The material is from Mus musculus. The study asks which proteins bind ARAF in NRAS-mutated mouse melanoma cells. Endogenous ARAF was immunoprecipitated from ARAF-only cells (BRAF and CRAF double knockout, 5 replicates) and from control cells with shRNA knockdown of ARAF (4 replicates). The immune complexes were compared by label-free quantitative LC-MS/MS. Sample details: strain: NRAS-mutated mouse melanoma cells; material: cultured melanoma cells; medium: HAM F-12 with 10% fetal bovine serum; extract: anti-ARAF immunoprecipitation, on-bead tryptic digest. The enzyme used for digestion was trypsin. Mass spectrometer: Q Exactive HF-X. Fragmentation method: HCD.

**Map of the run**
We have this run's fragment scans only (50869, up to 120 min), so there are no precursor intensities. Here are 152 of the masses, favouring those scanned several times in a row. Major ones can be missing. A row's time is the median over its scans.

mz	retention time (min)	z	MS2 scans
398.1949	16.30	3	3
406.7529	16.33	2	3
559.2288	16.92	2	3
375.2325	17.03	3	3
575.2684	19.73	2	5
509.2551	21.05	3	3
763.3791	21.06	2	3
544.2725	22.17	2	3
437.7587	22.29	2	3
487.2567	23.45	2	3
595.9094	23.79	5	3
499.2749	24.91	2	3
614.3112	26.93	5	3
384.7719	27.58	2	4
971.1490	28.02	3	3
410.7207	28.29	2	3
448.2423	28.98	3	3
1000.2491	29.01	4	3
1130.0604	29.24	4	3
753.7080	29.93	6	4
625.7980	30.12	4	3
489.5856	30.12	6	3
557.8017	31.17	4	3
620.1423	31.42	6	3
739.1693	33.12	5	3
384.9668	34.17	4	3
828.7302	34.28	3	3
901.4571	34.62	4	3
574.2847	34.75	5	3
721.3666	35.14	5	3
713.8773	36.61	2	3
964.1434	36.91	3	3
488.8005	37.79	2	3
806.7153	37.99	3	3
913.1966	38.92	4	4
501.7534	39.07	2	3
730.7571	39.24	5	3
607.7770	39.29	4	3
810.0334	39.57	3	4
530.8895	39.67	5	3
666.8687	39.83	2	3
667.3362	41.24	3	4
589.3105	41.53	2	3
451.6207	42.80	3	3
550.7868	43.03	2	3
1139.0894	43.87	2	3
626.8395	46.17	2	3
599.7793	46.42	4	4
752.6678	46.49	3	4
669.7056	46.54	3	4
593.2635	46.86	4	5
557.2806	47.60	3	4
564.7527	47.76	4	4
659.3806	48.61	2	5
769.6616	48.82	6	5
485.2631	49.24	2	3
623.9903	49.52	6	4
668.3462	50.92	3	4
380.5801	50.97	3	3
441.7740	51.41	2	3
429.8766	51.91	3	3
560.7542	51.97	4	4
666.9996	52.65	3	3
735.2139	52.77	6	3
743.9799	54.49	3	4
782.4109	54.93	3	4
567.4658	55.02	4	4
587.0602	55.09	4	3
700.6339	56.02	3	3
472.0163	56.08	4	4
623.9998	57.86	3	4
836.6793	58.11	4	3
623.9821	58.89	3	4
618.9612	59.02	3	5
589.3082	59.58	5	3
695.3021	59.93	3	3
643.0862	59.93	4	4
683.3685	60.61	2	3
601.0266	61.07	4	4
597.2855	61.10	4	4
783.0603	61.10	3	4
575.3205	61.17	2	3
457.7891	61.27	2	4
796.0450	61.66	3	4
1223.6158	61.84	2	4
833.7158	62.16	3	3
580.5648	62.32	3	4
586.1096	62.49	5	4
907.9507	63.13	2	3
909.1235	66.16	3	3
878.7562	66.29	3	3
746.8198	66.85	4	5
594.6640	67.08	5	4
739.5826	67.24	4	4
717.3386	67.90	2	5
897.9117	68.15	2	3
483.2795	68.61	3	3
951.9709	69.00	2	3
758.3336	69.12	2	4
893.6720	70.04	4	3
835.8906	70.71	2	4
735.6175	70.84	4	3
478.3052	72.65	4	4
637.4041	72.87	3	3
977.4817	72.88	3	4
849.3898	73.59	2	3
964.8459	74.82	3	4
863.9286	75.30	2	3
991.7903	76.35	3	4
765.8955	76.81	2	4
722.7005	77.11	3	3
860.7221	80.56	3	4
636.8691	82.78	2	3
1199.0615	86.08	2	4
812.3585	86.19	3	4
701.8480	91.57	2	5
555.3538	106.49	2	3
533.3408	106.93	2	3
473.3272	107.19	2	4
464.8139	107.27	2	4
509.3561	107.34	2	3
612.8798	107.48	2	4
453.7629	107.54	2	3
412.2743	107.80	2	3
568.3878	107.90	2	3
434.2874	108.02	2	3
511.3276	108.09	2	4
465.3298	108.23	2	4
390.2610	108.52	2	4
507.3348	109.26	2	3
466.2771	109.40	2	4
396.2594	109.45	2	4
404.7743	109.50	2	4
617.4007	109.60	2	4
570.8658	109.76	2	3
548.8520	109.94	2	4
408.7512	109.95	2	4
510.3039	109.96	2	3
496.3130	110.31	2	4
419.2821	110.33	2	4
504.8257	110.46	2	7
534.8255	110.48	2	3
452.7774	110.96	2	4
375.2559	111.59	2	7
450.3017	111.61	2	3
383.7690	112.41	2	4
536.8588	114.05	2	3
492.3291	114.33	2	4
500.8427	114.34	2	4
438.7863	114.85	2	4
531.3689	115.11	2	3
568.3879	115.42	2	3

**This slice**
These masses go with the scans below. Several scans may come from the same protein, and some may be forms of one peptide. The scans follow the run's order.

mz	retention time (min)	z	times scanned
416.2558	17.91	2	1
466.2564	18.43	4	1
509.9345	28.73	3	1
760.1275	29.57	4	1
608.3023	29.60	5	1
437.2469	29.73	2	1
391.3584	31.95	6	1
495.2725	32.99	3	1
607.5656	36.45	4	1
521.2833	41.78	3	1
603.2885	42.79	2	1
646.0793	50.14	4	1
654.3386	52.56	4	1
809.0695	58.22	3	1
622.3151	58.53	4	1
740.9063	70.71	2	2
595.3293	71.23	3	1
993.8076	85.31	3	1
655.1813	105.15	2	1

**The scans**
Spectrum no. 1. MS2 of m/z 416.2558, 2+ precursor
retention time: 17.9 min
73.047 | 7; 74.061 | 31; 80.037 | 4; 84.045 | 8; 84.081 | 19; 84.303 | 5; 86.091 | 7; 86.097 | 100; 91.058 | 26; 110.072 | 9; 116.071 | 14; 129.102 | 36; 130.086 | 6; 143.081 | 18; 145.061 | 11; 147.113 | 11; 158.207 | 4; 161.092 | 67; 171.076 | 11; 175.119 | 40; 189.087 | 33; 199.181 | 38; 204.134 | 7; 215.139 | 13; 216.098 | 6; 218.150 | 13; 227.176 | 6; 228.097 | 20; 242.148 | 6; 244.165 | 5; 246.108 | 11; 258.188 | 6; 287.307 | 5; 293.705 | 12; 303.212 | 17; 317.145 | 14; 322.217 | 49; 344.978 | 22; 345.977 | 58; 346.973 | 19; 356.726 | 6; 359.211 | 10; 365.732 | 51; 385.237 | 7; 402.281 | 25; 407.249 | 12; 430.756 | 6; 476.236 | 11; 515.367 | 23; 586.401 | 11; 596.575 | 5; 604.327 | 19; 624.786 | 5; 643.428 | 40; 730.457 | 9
Suggested sequence: TSGALVKR
Confidence in the match: firm, 99%
Next best: none close
Explained peaks:
175.119	y1 +R
303.212	y2 +K
402.281	y3 +V
515.367	y4 +L
258.188	y4^2
586.401	y5 +A
293.705	y5^2
643.428	y6 +G
322.217	y6^2
730.457	y7 +S
365.732	y7^2
189.087	b2 +TS
246.108	b3 +G
317.145	b4 +A
356.726	y7-18^2
171.076	b2-18
228.097	b3-18
74.061	a1
161.092	a2
407.249	p-18^2
145.061	internal SG
216.098	internal SGA
242.148	internal GAL
84.081	immonium K-17
86.097	immonium L/I

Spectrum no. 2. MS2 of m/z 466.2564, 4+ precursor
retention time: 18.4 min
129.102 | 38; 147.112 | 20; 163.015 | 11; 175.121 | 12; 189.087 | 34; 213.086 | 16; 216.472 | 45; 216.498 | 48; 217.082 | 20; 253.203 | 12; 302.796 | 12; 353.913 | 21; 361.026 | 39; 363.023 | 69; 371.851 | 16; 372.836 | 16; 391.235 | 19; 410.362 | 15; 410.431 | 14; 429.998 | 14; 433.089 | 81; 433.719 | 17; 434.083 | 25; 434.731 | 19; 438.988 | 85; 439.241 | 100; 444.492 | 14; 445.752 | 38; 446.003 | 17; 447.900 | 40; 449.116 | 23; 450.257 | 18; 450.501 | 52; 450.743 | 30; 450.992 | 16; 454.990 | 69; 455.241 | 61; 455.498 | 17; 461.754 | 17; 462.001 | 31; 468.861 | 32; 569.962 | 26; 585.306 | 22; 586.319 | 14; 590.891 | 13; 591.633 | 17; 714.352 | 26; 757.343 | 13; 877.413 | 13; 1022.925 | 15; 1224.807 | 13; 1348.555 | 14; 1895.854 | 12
Suggested sequence: unknown

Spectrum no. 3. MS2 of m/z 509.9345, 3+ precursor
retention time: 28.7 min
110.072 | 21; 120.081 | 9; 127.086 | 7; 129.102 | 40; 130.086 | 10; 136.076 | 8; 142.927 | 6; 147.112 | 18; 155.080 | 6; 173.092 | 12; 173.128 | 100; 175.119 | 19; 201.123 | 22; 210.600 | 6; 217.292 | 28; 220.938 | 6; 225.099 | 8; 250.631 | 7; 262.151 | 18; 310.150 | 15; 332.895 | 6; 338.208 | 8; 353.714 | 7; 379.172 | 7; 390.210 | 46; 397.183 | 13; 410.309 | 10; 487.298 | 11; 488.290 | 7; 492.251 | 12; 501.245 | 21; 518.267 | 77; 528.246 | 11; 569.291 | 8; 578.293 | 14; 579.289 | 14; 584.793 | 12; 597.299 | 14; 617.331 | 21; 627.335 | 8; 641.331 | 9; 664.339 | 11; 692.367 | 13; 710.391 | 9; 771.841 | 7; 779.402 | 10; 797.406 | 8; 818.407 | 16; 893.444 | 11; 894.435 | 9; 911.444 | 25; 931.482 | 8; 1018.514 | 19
Suggested sequence: SLTAHSISNVQQSR
Confidence in the match: firm, 99%
Next best: none close
Explained peaks:
175.119	y1 +R
262.151	y2 +S
390.210	y3 +Q
518.267	y4 +Q
617.331	y5 +V
818.407	y7 +SN
931.482	y8 +I
1018.514	y9 +S
578.293	y10^2 +H
664.339	y12^2 +TA
201.123	b2 +SL
597.299	b6
710.391	b7 +I
797.406	b8 +S
911.444	b9 +N
501.245	y4-17
250.631	y4-18^2
569.291	y10-18^2
492.251	b5-18
579.289	b6-18
692.367	b7-18
779.402	b8-18
893.444	b9-18
894.435	b9-17
173.128	a2
155.080	internal TA-18
173.092	internal TA
225.099	internal HS
310.150	internal TAH
397.183	internal TAHS
110.072	immonium H

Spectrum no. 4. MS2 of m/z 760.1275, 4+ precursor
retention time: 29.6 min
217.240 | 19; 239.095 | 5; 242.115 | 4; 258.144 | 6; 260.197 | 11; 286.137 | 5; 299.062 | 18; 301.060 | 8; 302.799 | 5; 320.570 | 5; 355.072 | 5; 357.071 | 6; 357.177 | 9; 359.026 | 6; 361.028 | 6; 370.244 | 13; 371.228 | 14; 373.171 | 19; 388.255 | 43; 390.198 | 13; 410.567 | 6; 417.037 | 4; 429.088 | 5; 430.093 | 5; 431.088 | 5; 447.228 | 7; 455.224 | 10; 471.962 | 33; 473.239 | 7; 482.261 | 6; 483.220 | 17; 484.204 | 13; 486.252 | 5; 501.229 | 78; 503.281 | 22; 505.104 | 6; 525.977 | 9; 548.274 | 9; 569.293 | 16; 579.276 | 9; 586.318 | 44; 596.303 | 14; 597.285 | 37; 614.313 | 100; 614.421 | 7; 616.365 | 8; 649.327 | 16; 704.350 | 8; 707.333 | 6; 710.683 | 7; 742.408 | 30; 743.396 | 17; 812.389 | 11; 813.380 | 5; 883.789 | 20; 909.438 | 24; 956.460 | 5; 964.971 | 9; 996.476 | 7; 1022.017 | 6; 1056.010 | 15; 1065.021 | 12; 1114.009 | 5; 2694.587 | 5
Suggested sequence: GTTEPHSRGHLSRPEAQSLSPYTTSANR
Confidence in the match: good, 90%
Next best: none close
Explained peaks:
447.228	y4
548.274	y5 +T
649.327	y6 +T
812.389	y7 +Y
909.438	y8 +P
455.224	y8^2
996.476	y9 +S
883.789	y24^3
964.971	b18^2
1065.021	b20^2 +LS
242.115	b3-18
813.380	b15-17^2
956.460	b18-17^2
1056.010	b20-18^2

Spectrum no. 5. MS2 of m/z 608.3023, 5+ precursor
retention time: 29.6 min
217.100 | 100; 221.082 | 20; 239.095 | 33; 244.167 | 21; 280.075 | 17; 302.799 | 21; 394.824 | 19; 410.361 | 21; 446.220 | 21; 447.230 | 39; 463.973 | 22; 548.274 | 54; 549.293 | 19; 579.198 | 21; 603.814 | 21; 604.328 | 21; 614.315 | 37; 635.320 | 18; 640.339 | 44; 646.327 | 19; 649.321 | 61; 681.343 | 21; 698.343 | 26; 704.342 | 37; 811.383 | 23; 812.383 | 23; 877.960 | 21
Same neutral mass as scan 4, at another charge and at about the same time. Recurring here: that scan's y4, y5, y6 and y7.
Suggested sequence: GTTEPHSRGHLSRPEAQSLSPYTTSANR
Confidence in the match: good, 90%
Next best: none close
Explained peaks:
447.230	y4
548.274	y5 +T
649.321	y6 +T
812.383	y7 +Y
698.343	y13^2
811.383	y15^2 +PE
681.343	b19^3
446.220	y8-18^2

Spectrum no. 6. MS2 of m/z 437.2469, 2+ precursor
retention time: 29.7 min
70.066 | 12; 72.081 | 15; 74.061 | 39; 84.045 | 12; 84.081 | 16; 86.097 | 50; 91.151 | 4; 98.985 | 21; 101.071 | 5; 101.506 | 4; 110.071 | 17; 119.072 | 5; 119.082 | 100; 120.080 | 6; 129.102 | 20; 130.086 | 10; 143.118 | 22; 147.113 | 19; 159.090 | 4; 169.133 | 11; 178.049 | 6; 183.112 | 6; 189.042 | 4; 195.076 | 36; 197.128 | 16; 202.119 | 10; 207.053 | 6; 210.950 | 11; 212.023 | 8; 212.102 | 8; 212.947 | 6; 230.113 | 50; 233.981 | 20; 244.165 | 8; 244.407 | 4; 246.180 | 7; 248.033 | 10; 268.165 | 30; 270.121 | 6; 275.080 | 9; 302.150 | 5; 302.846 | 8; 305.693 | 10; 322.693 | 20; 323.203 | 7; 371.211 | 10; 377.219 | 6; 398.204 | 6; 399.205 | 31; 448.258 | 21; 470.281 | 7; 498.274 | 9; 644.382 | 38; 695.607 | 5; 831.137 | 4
Suggested sequence: TQPVAMVK
Confidence in the match: firm, 99%
Next best: none close
Explained peaks:
147.113	y1 +K
246.180	y2 +V
377.219	y3 +M
448.258	y4 +A
644.382	y6 +PV
322.693	y6^2
230.113	b2 +TQ
129.102	y1-18
130.086	y1-17
212.102	b2-18
74.061	a1
202.119	a2
268.165	internal PVA
399.205	internal PVAM
498.274	internal PVAMV
70.066	immonium P
72.081	immonium V
84.045	immonium Q-17
84.081	immonium K-17
101.071	immonium Q

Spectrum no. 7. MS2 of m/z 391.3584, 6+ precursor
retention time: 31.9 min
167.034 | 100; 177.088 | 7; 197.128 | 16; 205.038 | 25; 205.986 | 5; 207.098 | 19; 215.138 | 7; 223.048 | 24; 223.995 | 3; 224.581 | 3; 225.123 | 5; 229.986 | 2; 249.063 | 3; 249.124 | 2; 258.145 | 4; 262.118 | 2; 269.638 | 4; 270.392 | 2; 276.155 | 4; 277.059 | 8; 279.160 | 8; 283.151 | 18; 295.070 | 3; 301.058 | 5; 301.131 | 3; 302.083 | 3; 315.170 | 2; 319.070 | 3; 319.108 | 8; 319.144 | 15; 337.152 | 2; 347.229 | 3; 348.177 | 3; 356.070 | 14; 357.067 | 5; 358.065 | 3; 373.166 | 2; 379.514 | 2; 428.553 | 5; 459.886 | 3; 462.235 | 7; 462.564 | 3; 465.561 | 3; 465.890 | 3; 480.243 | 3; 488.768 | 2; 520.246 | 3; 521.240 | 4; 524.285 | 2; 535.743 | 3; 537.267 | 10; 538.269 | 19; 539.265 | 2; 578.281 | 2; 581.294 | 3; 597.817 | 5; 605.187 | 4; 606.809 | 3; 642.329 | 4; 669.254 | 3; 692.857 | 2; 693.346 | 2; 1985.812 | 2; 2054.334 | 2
Suggested sequence: unassigned

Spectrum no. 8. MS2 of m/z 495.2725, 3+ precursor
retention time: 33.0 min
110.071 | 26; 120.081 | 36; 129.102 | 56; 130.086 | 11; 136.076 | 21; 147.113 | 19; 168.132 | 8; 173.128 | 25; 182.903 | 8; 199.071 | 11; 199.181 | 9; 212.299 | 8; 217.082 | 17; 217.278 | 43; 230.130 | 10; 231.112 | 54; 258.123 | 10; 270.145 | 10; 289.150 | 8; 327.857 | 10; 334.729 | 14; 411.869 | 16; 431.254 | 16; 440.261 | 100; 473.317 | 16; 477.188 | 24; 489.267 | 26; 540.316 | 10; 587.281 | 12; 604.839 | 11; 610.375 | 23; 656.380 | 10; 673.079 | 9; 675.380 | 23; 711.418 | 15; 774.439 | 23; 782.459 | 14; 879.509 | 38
Suggested sequence: QFESLPATHIRGK
Confidence in the match: firm, 99%
Next best: none close
Explained peaks:
147.113	y1 +K
473.317	y4 +IRG
610.375	y5 +H
711.418	y6 +T
782.459	y7 +A
879.509	y8 +P
440.261	y8^2
540.316	y10^2 +SL
604.839	y11^2 +E
129.102	y1-18
130.086	y1-17
431.254	y8-18^2
258.123	b2-18
587.281	b5-18
489.267	p-18^3
199.071	internal ES-18
217.082	internal ES
270.145	internal PAT
110.071	immonium H
120.081	immonium F

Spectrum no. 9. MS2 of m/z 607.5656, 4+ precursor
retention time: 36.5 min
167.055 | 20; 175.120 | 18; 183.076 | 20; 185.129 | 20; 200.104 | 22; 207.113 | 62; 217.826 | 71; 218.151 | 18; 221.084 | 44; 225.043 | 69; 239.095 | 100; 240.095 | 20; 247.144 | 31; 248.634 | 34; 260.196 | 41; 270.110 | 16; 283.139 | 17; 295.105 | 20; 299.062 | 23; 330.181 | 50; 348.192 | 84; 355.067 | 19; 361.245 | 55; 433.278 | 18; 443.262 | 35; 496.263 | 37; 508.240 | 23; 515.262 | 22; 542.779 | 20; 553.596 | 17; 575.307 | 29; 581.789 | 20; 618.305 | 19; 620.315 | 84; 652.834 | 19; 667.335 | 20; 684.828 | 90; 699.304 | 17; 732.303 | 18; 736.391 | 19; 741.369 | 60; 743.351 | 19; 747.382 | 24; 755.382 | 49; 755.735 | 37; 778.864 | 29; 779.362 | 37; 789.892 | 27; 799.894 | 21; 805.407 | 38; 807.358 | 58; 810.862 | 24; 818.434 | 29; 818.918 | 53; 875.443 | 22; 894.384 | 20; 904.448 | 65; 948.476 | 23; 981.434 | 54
Suggested sequence: YGGLKTPTQLEGAARGTTEPHSR
Confidence in the match: good, 90%
Next best: none close
Explained peaks:
175.120	y1 +R
496.263	y4 +PHS
248.634	y4^2
620.315	y12^2
684.828	y13^2 +E
741.369	y14^2 +L
805.407	y15^2 +Q
904.448	y17^2 +PT
736.391	y21^3
755.382	y22^3 +G
818.434	b8
200.104	internal GAA

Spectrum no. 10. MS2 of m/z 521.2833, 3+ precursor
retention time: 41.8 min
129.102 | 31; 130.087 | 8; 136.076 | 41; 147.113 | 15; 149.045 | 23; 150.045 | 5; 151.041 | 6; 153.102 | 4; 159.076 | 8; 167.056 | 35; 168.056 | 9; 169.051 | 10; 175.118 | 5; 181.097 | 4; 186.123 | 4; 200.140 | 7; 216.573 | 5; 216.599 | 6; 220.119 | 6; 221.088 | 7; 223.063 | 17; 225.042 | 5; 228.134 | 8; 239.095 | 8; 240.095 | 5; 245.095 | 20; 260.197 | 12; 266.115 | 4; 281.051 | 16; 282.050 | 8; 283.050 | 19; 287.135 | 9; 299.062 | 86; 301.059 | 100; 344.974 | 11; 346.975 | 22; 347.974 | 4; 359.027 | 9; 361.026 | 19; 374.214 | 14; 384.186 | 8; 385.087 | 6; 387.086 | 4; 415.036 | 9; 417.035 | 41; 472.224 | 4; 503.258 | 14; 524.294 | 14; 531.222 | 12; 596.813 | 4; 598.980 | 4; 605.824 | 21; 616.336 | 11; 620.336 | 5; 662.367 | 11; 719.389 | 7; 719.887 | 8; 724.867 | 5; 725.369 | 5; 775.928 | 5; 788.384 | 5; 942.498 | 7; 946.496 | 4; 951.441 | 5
Suggested sequence: YGGLKTPTQLEGAAR
Confidence in the match: good, 90%
Next best: none close
Explained peaks:
175.118	y1 +R
374.214	y4 +GAA
503.258	y5 +E
616.336	y6 +L
942.498	y9 +PTQ
221.088	b2 +YG
620.336	b6
946.496	b9 +PTQ
662.367	y13-18^2
136.076	immonium Y

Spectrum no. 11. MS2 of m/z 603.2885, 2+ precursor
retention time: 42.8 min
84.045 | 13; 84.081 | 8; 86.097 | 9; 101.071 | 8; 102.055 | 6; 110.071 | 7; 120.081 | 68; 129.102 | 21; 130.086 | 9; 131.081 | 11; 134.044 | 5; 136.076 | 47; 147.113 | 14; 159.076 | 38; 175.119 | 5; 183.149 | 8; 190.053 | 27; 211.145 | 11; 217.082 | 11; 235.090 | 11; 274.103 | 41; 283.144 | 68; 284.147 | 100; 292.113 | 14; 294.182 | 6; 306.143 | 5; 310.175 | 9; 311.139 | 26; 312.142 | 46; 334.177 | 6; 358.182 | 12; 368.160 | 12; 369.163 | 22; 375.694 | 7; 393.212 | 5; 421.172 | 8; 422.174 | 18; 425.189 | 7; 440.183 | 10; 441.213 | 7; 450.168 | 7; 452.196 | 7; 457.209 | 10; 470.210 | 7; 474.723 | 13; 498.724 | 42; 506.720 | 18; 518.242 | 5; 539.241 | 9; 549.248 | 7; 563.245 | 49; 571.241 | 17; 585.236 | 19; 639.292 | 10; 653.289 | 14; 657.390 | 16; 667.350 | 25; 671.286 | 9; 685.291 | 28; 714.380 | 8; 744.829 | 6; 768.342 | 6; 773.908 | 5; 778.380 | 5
Suggested sequence: [Acetyl]-M[Oxidation]ETEPVSVQK
Confidence in the match: good, 90%
Next best: none close
Explained peaks:
147.113	y1 +K
657.390	y6
190.053	b1 +[Acetyl]-M[Oxidation]
129.102	y1-18
130.086	y1-17
768.342	b7-64
84.045	immonium E-18
84.081	immonium K-17
101.071	immonium Q
102.055	immonium E

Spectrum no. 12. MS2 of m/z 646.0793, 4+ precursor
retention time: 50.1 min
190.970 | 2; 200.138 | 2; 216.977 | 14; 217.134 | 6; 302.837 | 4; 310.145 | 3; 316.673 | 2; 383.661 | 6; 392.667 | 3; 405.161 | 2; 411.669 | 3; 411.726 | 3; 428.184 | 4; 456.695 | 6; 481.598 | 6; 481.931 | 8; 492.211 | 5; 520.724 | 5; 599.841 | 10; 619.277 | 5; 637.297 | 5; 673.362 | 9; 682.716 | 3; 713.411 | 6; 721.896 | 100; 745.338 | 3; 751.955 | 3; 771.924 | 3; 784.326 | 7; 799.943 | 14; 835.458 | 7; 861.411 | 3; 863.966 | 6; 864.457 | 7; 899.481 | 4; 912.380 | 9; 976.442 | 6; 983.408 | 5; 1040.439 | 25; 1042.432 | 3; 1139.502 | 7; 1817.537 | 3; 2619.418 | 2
Suggested sequence: RSYETM[Oxidation]AGAGVPFSANGRPLASGIR
Confidence in the match: good, 90%
Next best: none close
Explained peaks:
599.841	y12^2
673.362	y13^2 +F
721.896	y14^2 +P
481.598	y14^3
799.943	y16^2 +GV
835.458	y17^2 +A
863.966	y18^2 +G
899.481	y19^2 +A
637.297	b5
784.326	b6 +M[Oxidation]
392.667	b6^2
428.184	b7^2 +A
912.380	b8 +G
456.695	b8^2
983.408	b9 +A
492.211	b9^2
1040.439	b10 +G
520.724	b10^2
1139.502	b11 +V
619.277	b5-18
310.145	b5-18^2
383.661	b6-18^2
976.442	b10-64
481.931	y14^3 isotope

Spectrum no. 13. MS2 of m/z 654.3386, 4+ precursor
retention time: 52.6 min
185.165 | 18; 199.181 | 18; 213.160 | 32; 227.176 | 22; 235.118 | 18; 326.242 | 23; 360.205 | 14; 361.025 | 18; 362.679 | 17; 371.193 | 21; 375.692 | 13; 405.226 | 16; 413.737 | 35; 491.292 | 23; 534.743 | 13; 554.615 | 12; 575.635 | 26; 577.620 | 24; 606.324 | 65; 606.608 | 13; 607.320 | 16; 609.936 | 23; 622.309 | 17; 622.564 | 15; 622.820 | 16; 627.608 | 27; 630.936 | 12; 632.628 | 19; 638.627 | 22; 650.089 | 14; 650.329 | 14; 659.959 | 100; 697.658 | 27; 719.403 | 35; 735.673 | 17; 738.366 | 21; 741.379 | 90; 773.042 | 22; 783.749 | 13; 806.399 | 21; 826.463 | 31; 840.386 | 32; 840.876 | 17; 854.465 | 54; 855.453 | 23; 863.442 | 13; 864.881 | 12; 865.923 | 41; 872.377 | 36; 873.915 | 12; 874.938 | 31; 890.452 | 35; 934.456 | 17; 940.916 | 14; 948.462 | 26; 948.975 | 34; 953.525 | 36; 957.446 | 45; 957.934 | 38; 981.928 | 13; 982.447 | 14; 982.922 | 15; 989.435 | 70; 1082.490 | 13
Suggested sequence: HEARPLADLRDNSVSSFLDSTRK
Confidence in the match: good, 90%
Next best: none close
Explained peaks:
491.292	y4
606.324	y5 +D
719.403	y6 +L
360.205	y6^2
806.399	y14^2
575.635	y15^3 +L
890.452	b8
738.366	b13^2
554.615	b15^3 +VS
874.938	b16^2 +S
948.462	b17^2 +F
865.923	b16-18^2
650.089	p-17^4

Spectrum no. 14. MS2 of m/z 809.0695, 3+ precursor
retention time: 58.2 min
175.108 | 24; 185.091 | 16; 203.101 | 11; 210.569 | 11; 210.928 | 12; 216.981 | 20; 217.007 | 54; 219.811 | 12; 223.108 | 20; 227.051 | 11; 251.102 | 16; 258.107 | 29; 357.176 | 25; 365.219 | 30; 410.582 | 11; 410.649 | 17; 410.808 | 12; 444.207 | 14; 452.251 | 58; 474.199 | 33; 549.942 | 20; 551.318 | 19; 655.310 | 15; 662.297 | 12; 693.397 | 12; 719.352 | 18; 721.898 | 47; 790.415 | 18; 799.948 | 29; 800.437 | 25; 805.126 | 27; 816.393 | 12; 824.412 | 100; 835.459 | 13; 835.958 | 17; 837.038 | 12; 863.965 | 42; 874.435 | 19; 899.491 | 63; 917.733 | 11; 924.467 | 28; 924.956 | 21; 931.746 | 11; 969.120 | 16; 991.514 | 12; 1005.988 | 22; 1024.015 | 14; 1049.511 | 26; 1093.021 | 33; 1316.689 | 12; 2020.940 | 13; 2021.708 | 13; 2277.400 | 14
Against scan 12, this peptide measures about 156.10 Da lighter. Recurring here: scan 12's y14^2, y16^2, y17^2, y18^2 and y19^2.
Suggested sequence: SYETM[Oxidation]AGAGVPFSANGRPLASGIR
Confidence in the match: good, 90%
Next best: none close
Explained peaks:
721.898	y14^2
799.948	y16^2 +GV
835.459	y17^2 +A
863.965	y18^2 +G
899.491	y19^2 +A
251.102	b2 +SY
223.108	a2
835.958	y17^2 isotope

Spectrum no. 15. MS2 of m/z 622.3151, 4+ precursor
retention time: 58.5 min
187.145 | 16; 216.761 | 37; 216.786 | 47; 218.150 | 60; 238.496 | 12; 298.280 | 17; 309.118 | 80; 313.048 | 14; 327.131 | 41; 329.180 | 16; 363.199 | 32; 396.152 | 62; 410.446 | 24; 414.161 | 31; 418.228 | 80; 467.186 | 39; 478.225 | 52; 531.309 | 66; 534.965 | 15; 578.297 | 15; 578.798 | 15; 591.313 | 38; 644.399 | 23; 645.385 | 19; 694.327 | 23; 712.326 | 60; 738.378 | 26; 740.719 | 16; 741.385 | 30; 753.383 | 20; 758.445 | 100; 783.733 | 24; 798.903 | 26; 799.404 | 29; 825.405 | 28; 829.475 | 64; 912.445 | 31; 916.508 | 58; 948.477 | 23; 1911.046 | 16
Against scan 13, this peptide measures about 128.09 Da lighter. Recurring here: scan 13's b17^2. Moved by the same mass: scan 13's y4 to 363.199 (y3 here), y5 to 478.225 (y4 here), y6 to 591.313 (y5 here).
Suggested sequence: HEARPLADLRDNSVSSFLDSTR
Confidence in the match: good, 90%
Next best: none close
Explained peaks:
363.199	y3 +STR
478.225	y4 +D
591.313	y5 +L
738.378	y6 +F
825.405	y7 +S
912.445	y8 +S
798.903	y14^2
740.719	y20^3
783.733	y21^3 +E
948.477	b17^2
799.404	y14^2 isotope

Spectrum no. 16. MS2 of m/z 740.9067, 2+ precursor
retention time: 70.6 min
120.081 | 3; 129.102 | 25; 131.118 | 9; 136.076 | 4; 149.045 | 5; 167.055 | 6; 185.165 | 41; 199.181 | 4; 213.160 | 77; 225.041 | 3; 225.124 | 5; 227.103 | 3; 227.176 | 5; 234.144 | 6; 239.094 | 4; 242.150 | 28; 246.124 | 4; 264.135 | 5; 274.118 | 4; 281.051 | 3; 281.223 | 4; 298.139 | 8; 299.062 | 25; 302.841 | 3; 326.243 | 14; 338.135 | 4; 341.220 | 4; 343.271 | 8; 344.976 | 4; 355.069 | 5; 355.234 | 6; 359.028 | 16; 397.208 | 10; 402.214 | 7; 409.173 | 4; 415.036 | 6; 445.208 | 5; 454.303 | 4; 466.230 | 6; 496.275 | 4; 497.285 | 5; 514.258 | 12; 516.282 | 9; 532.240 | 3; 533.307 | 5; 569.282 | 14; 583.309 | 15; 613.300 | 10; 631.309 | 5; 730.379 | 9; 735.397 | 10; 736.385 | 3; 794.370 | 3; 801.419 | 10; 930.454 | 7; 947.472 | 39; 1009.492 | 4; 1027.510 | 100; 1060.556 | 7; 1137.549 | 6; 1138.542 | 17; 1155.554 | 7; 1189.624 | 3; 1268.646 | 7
Suggested sequence: VLIQPEAFSVYSK
Confidence in the match: firm, 99%
Next best: none close
Explained peaks:
234.144	y2 +SK
397.208	y3 +Y
496.275	y4 +V
583.309	y5 +S
730.379	y6 +F
801.419	y7 +A
930.454	y8 +E
1027.510	y9 +P
514.258	y9^2
1268.646	y11 +IQ
213.160	b2 +VL
326.243	b3 +I
454.303	b4 +Q
129.102	y1-18
1009.492	y9-18
1137.549	y10-18
1138.542	y10-17
569.282	y10-18^2
185.165	a2
199.181	internal LI-28
227.103	internal PE
227.176	internal LI
242.150	internal IQ
298.139	internal PEA
355.234	internal LIQ
445.208	internal PEAF
532.240	internal PEAFS
631.309	internal PEAFSV
120.081	immonium F
136.076	immonium Y

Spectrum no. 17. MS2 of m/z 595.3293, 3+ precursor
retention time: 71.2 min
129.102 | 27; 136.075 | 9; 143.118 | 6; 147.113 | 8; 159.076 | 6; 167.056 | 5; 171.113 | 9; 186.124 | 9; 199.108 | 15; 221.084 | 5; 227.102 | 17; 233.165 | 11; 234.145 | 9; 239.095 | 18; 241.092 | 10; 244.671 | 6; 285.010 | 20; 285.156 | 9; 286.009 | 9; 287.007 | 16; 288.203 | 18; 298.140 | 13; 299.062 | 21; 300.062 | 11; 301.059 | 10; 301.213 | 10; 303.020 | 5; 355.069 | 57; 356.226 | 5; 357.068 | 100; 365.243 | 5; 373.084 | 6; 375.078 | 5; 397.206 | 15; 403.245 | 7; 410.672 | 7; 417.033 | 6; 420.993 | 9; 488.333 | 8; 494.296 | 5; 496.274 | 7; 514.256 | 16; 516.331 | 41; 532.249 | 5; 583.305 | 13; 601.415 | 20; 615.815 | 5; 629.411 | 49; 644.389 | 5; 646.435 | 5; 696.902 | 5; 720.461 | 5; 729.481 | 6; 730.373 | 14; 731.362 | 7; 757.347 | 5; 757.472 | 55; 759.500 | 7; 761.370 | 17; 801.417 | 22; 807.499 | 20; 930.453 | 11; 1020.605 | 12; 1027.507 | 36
Against scan 16, this peptide measures about 303.17 Da heavier. Shared peaks include scan 16's y3, y4, y5, y6, y7, y8, y9 and y9^2. Shifted by that mass: that scan's b2 to 516.331 (b4 here), b3 to 629.411 (b5 here), b4 to 757.472 (b6 here).
Suggested sequence: FRVLIQPEAFSVYSK
Confidence in the match: firm, 99%
Next best: none close
Explained peaks:
147.113	y1 +K
234.145	y2 +S
397.206	y3 +Y
199.108	y3^2
496.274	y4 +V
583.305	y5 +S
730.373	y6 +F
801.417	y7 +A
930.453	y8 +E
1027.507	y9 +P
514.256	y9^2
403.245	b3 +FRV
516.331	b4 +L
629.411	b5 +I
757.472	b6 +Q
129.102	y1-18
488.333	a4
601.415	a5
298.140	internal PEA
136.075	immonium Y
Probably co-isolated: VANVSLLALYK/2 at m/z 595.86, with b2 171.113, b3 285.156, y4 494.296, y6 720.461, y7 807.499, y9 1020.605

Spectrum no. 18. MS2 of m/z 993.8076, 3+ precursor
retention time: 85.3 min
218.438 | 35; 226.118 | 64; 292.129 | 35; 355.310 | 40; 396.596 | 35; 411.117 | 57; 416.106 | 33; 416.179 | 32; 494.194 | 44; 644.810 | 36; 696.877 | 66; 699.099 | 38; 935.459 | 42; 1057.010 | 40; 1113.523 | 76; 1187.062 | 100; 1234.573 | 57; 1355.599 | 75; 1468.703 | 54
Suggested sequence: DSSGFIFDLQSNTVLAQGGTFENM[Oxidation]KEK
Confidence in the match: tentative, 60%
Next best: something else, tentative, 40%
Explained peaks:
1468.703	y13
935.459	y17^2
1113.523	y20^2 +DLQ
1187.062	y21^2 +F
494.194	b5
292.129	internal SGF

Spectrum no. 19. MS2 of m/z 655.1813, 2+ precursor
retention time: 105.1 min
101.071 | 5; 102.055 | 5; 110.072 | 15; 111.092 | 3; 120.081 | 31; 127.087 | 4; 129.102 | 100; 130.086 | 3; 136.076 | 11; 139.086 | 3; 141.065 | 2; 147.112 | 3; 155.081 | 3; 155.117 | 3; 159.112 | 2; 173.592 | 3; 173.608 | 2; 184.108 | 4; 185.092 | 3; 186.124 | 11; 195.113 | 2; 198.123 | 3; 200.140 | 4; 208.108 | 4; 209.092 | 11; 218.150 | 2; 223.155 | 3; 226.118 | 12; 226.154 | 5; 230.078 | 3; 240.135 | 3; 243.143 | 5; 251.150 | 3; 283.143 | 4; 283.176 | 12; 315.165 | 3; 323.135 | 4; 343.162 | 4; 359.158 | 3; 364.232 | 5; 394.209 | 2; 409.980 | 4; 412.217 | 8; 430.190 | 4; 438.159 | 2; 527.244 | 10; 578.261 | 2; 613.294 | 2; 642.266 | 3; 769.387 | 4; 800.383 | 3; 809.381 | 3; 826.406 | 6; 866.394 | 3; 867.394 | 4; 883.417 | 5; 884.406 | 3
Suggested sequence: none found

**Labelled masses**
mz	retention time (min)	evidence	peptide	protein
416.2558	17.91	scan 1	TSGALVKR	Pml
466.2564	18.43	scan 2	not assigned	-
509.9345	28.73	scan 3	SLTAHSISNVQQSR	Spats2
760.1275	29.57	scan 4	GTTEPHSRGHLSRPEAQSLSPYTTSANR	Mta2
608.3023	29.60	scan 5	GTTEPHSRGHLSRPEAQSLSPYTTSANR	Mta2
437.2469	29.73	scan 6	TQPVAMVK	Pml
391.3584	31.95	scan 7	not assigned	-
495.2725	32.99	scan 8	QFESLPATHIRGK	Mta2
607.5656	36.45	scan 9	YGGLKTPTQLEGAARGTTEPHSR	Mta2
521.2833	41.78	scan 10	YGGLKTPTQLEGAAR	Mta2
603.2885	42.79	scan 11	[Acetyl]-M[Oxidation]ETEPVSVQK	Pml
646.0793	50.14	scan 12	RSYETM[Oxidation]AGAGVPFSANGRPLASGIR	Mta2
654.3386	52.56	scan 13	HEARPLADLRDNSVSSFLDSTRK	Pml
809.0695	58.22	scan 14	SYETM[Oxidation]AGAGVPFSANGRPLASGIR	Mta2
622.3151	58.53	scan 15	HEARPLADLRDNSVSSFLDSTR	Pml
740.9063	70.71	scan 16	VLIQPEAFSVYSK	Pml
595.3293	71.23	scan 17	FRVLIQPEAFSVYSK	Pml
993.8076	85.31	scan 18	DSSGFIFDLQSNTVLAQGGTFENM[Oxidation]KEK (uncertain)	Spats2, if the peptide is right
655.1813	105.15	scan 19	not assigned	-

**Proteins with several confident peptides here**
- Scans 1, 6, 11, 13, 15, 16 and 17: 7 peptides of Protein PML (Pml, Q60953). These scans cover residues 1-10, 166-188, 332-339, 447-454 and 646-660 of its 885 residues.
- Scans 4, 5, 8, 9, 10, 12 and 14: 6 peptides of Metastasis-associated protein MTA2 (Mta2, Q9R190). These scans cover residues 93-105, 401-443 and 560-584 of its 668 residues.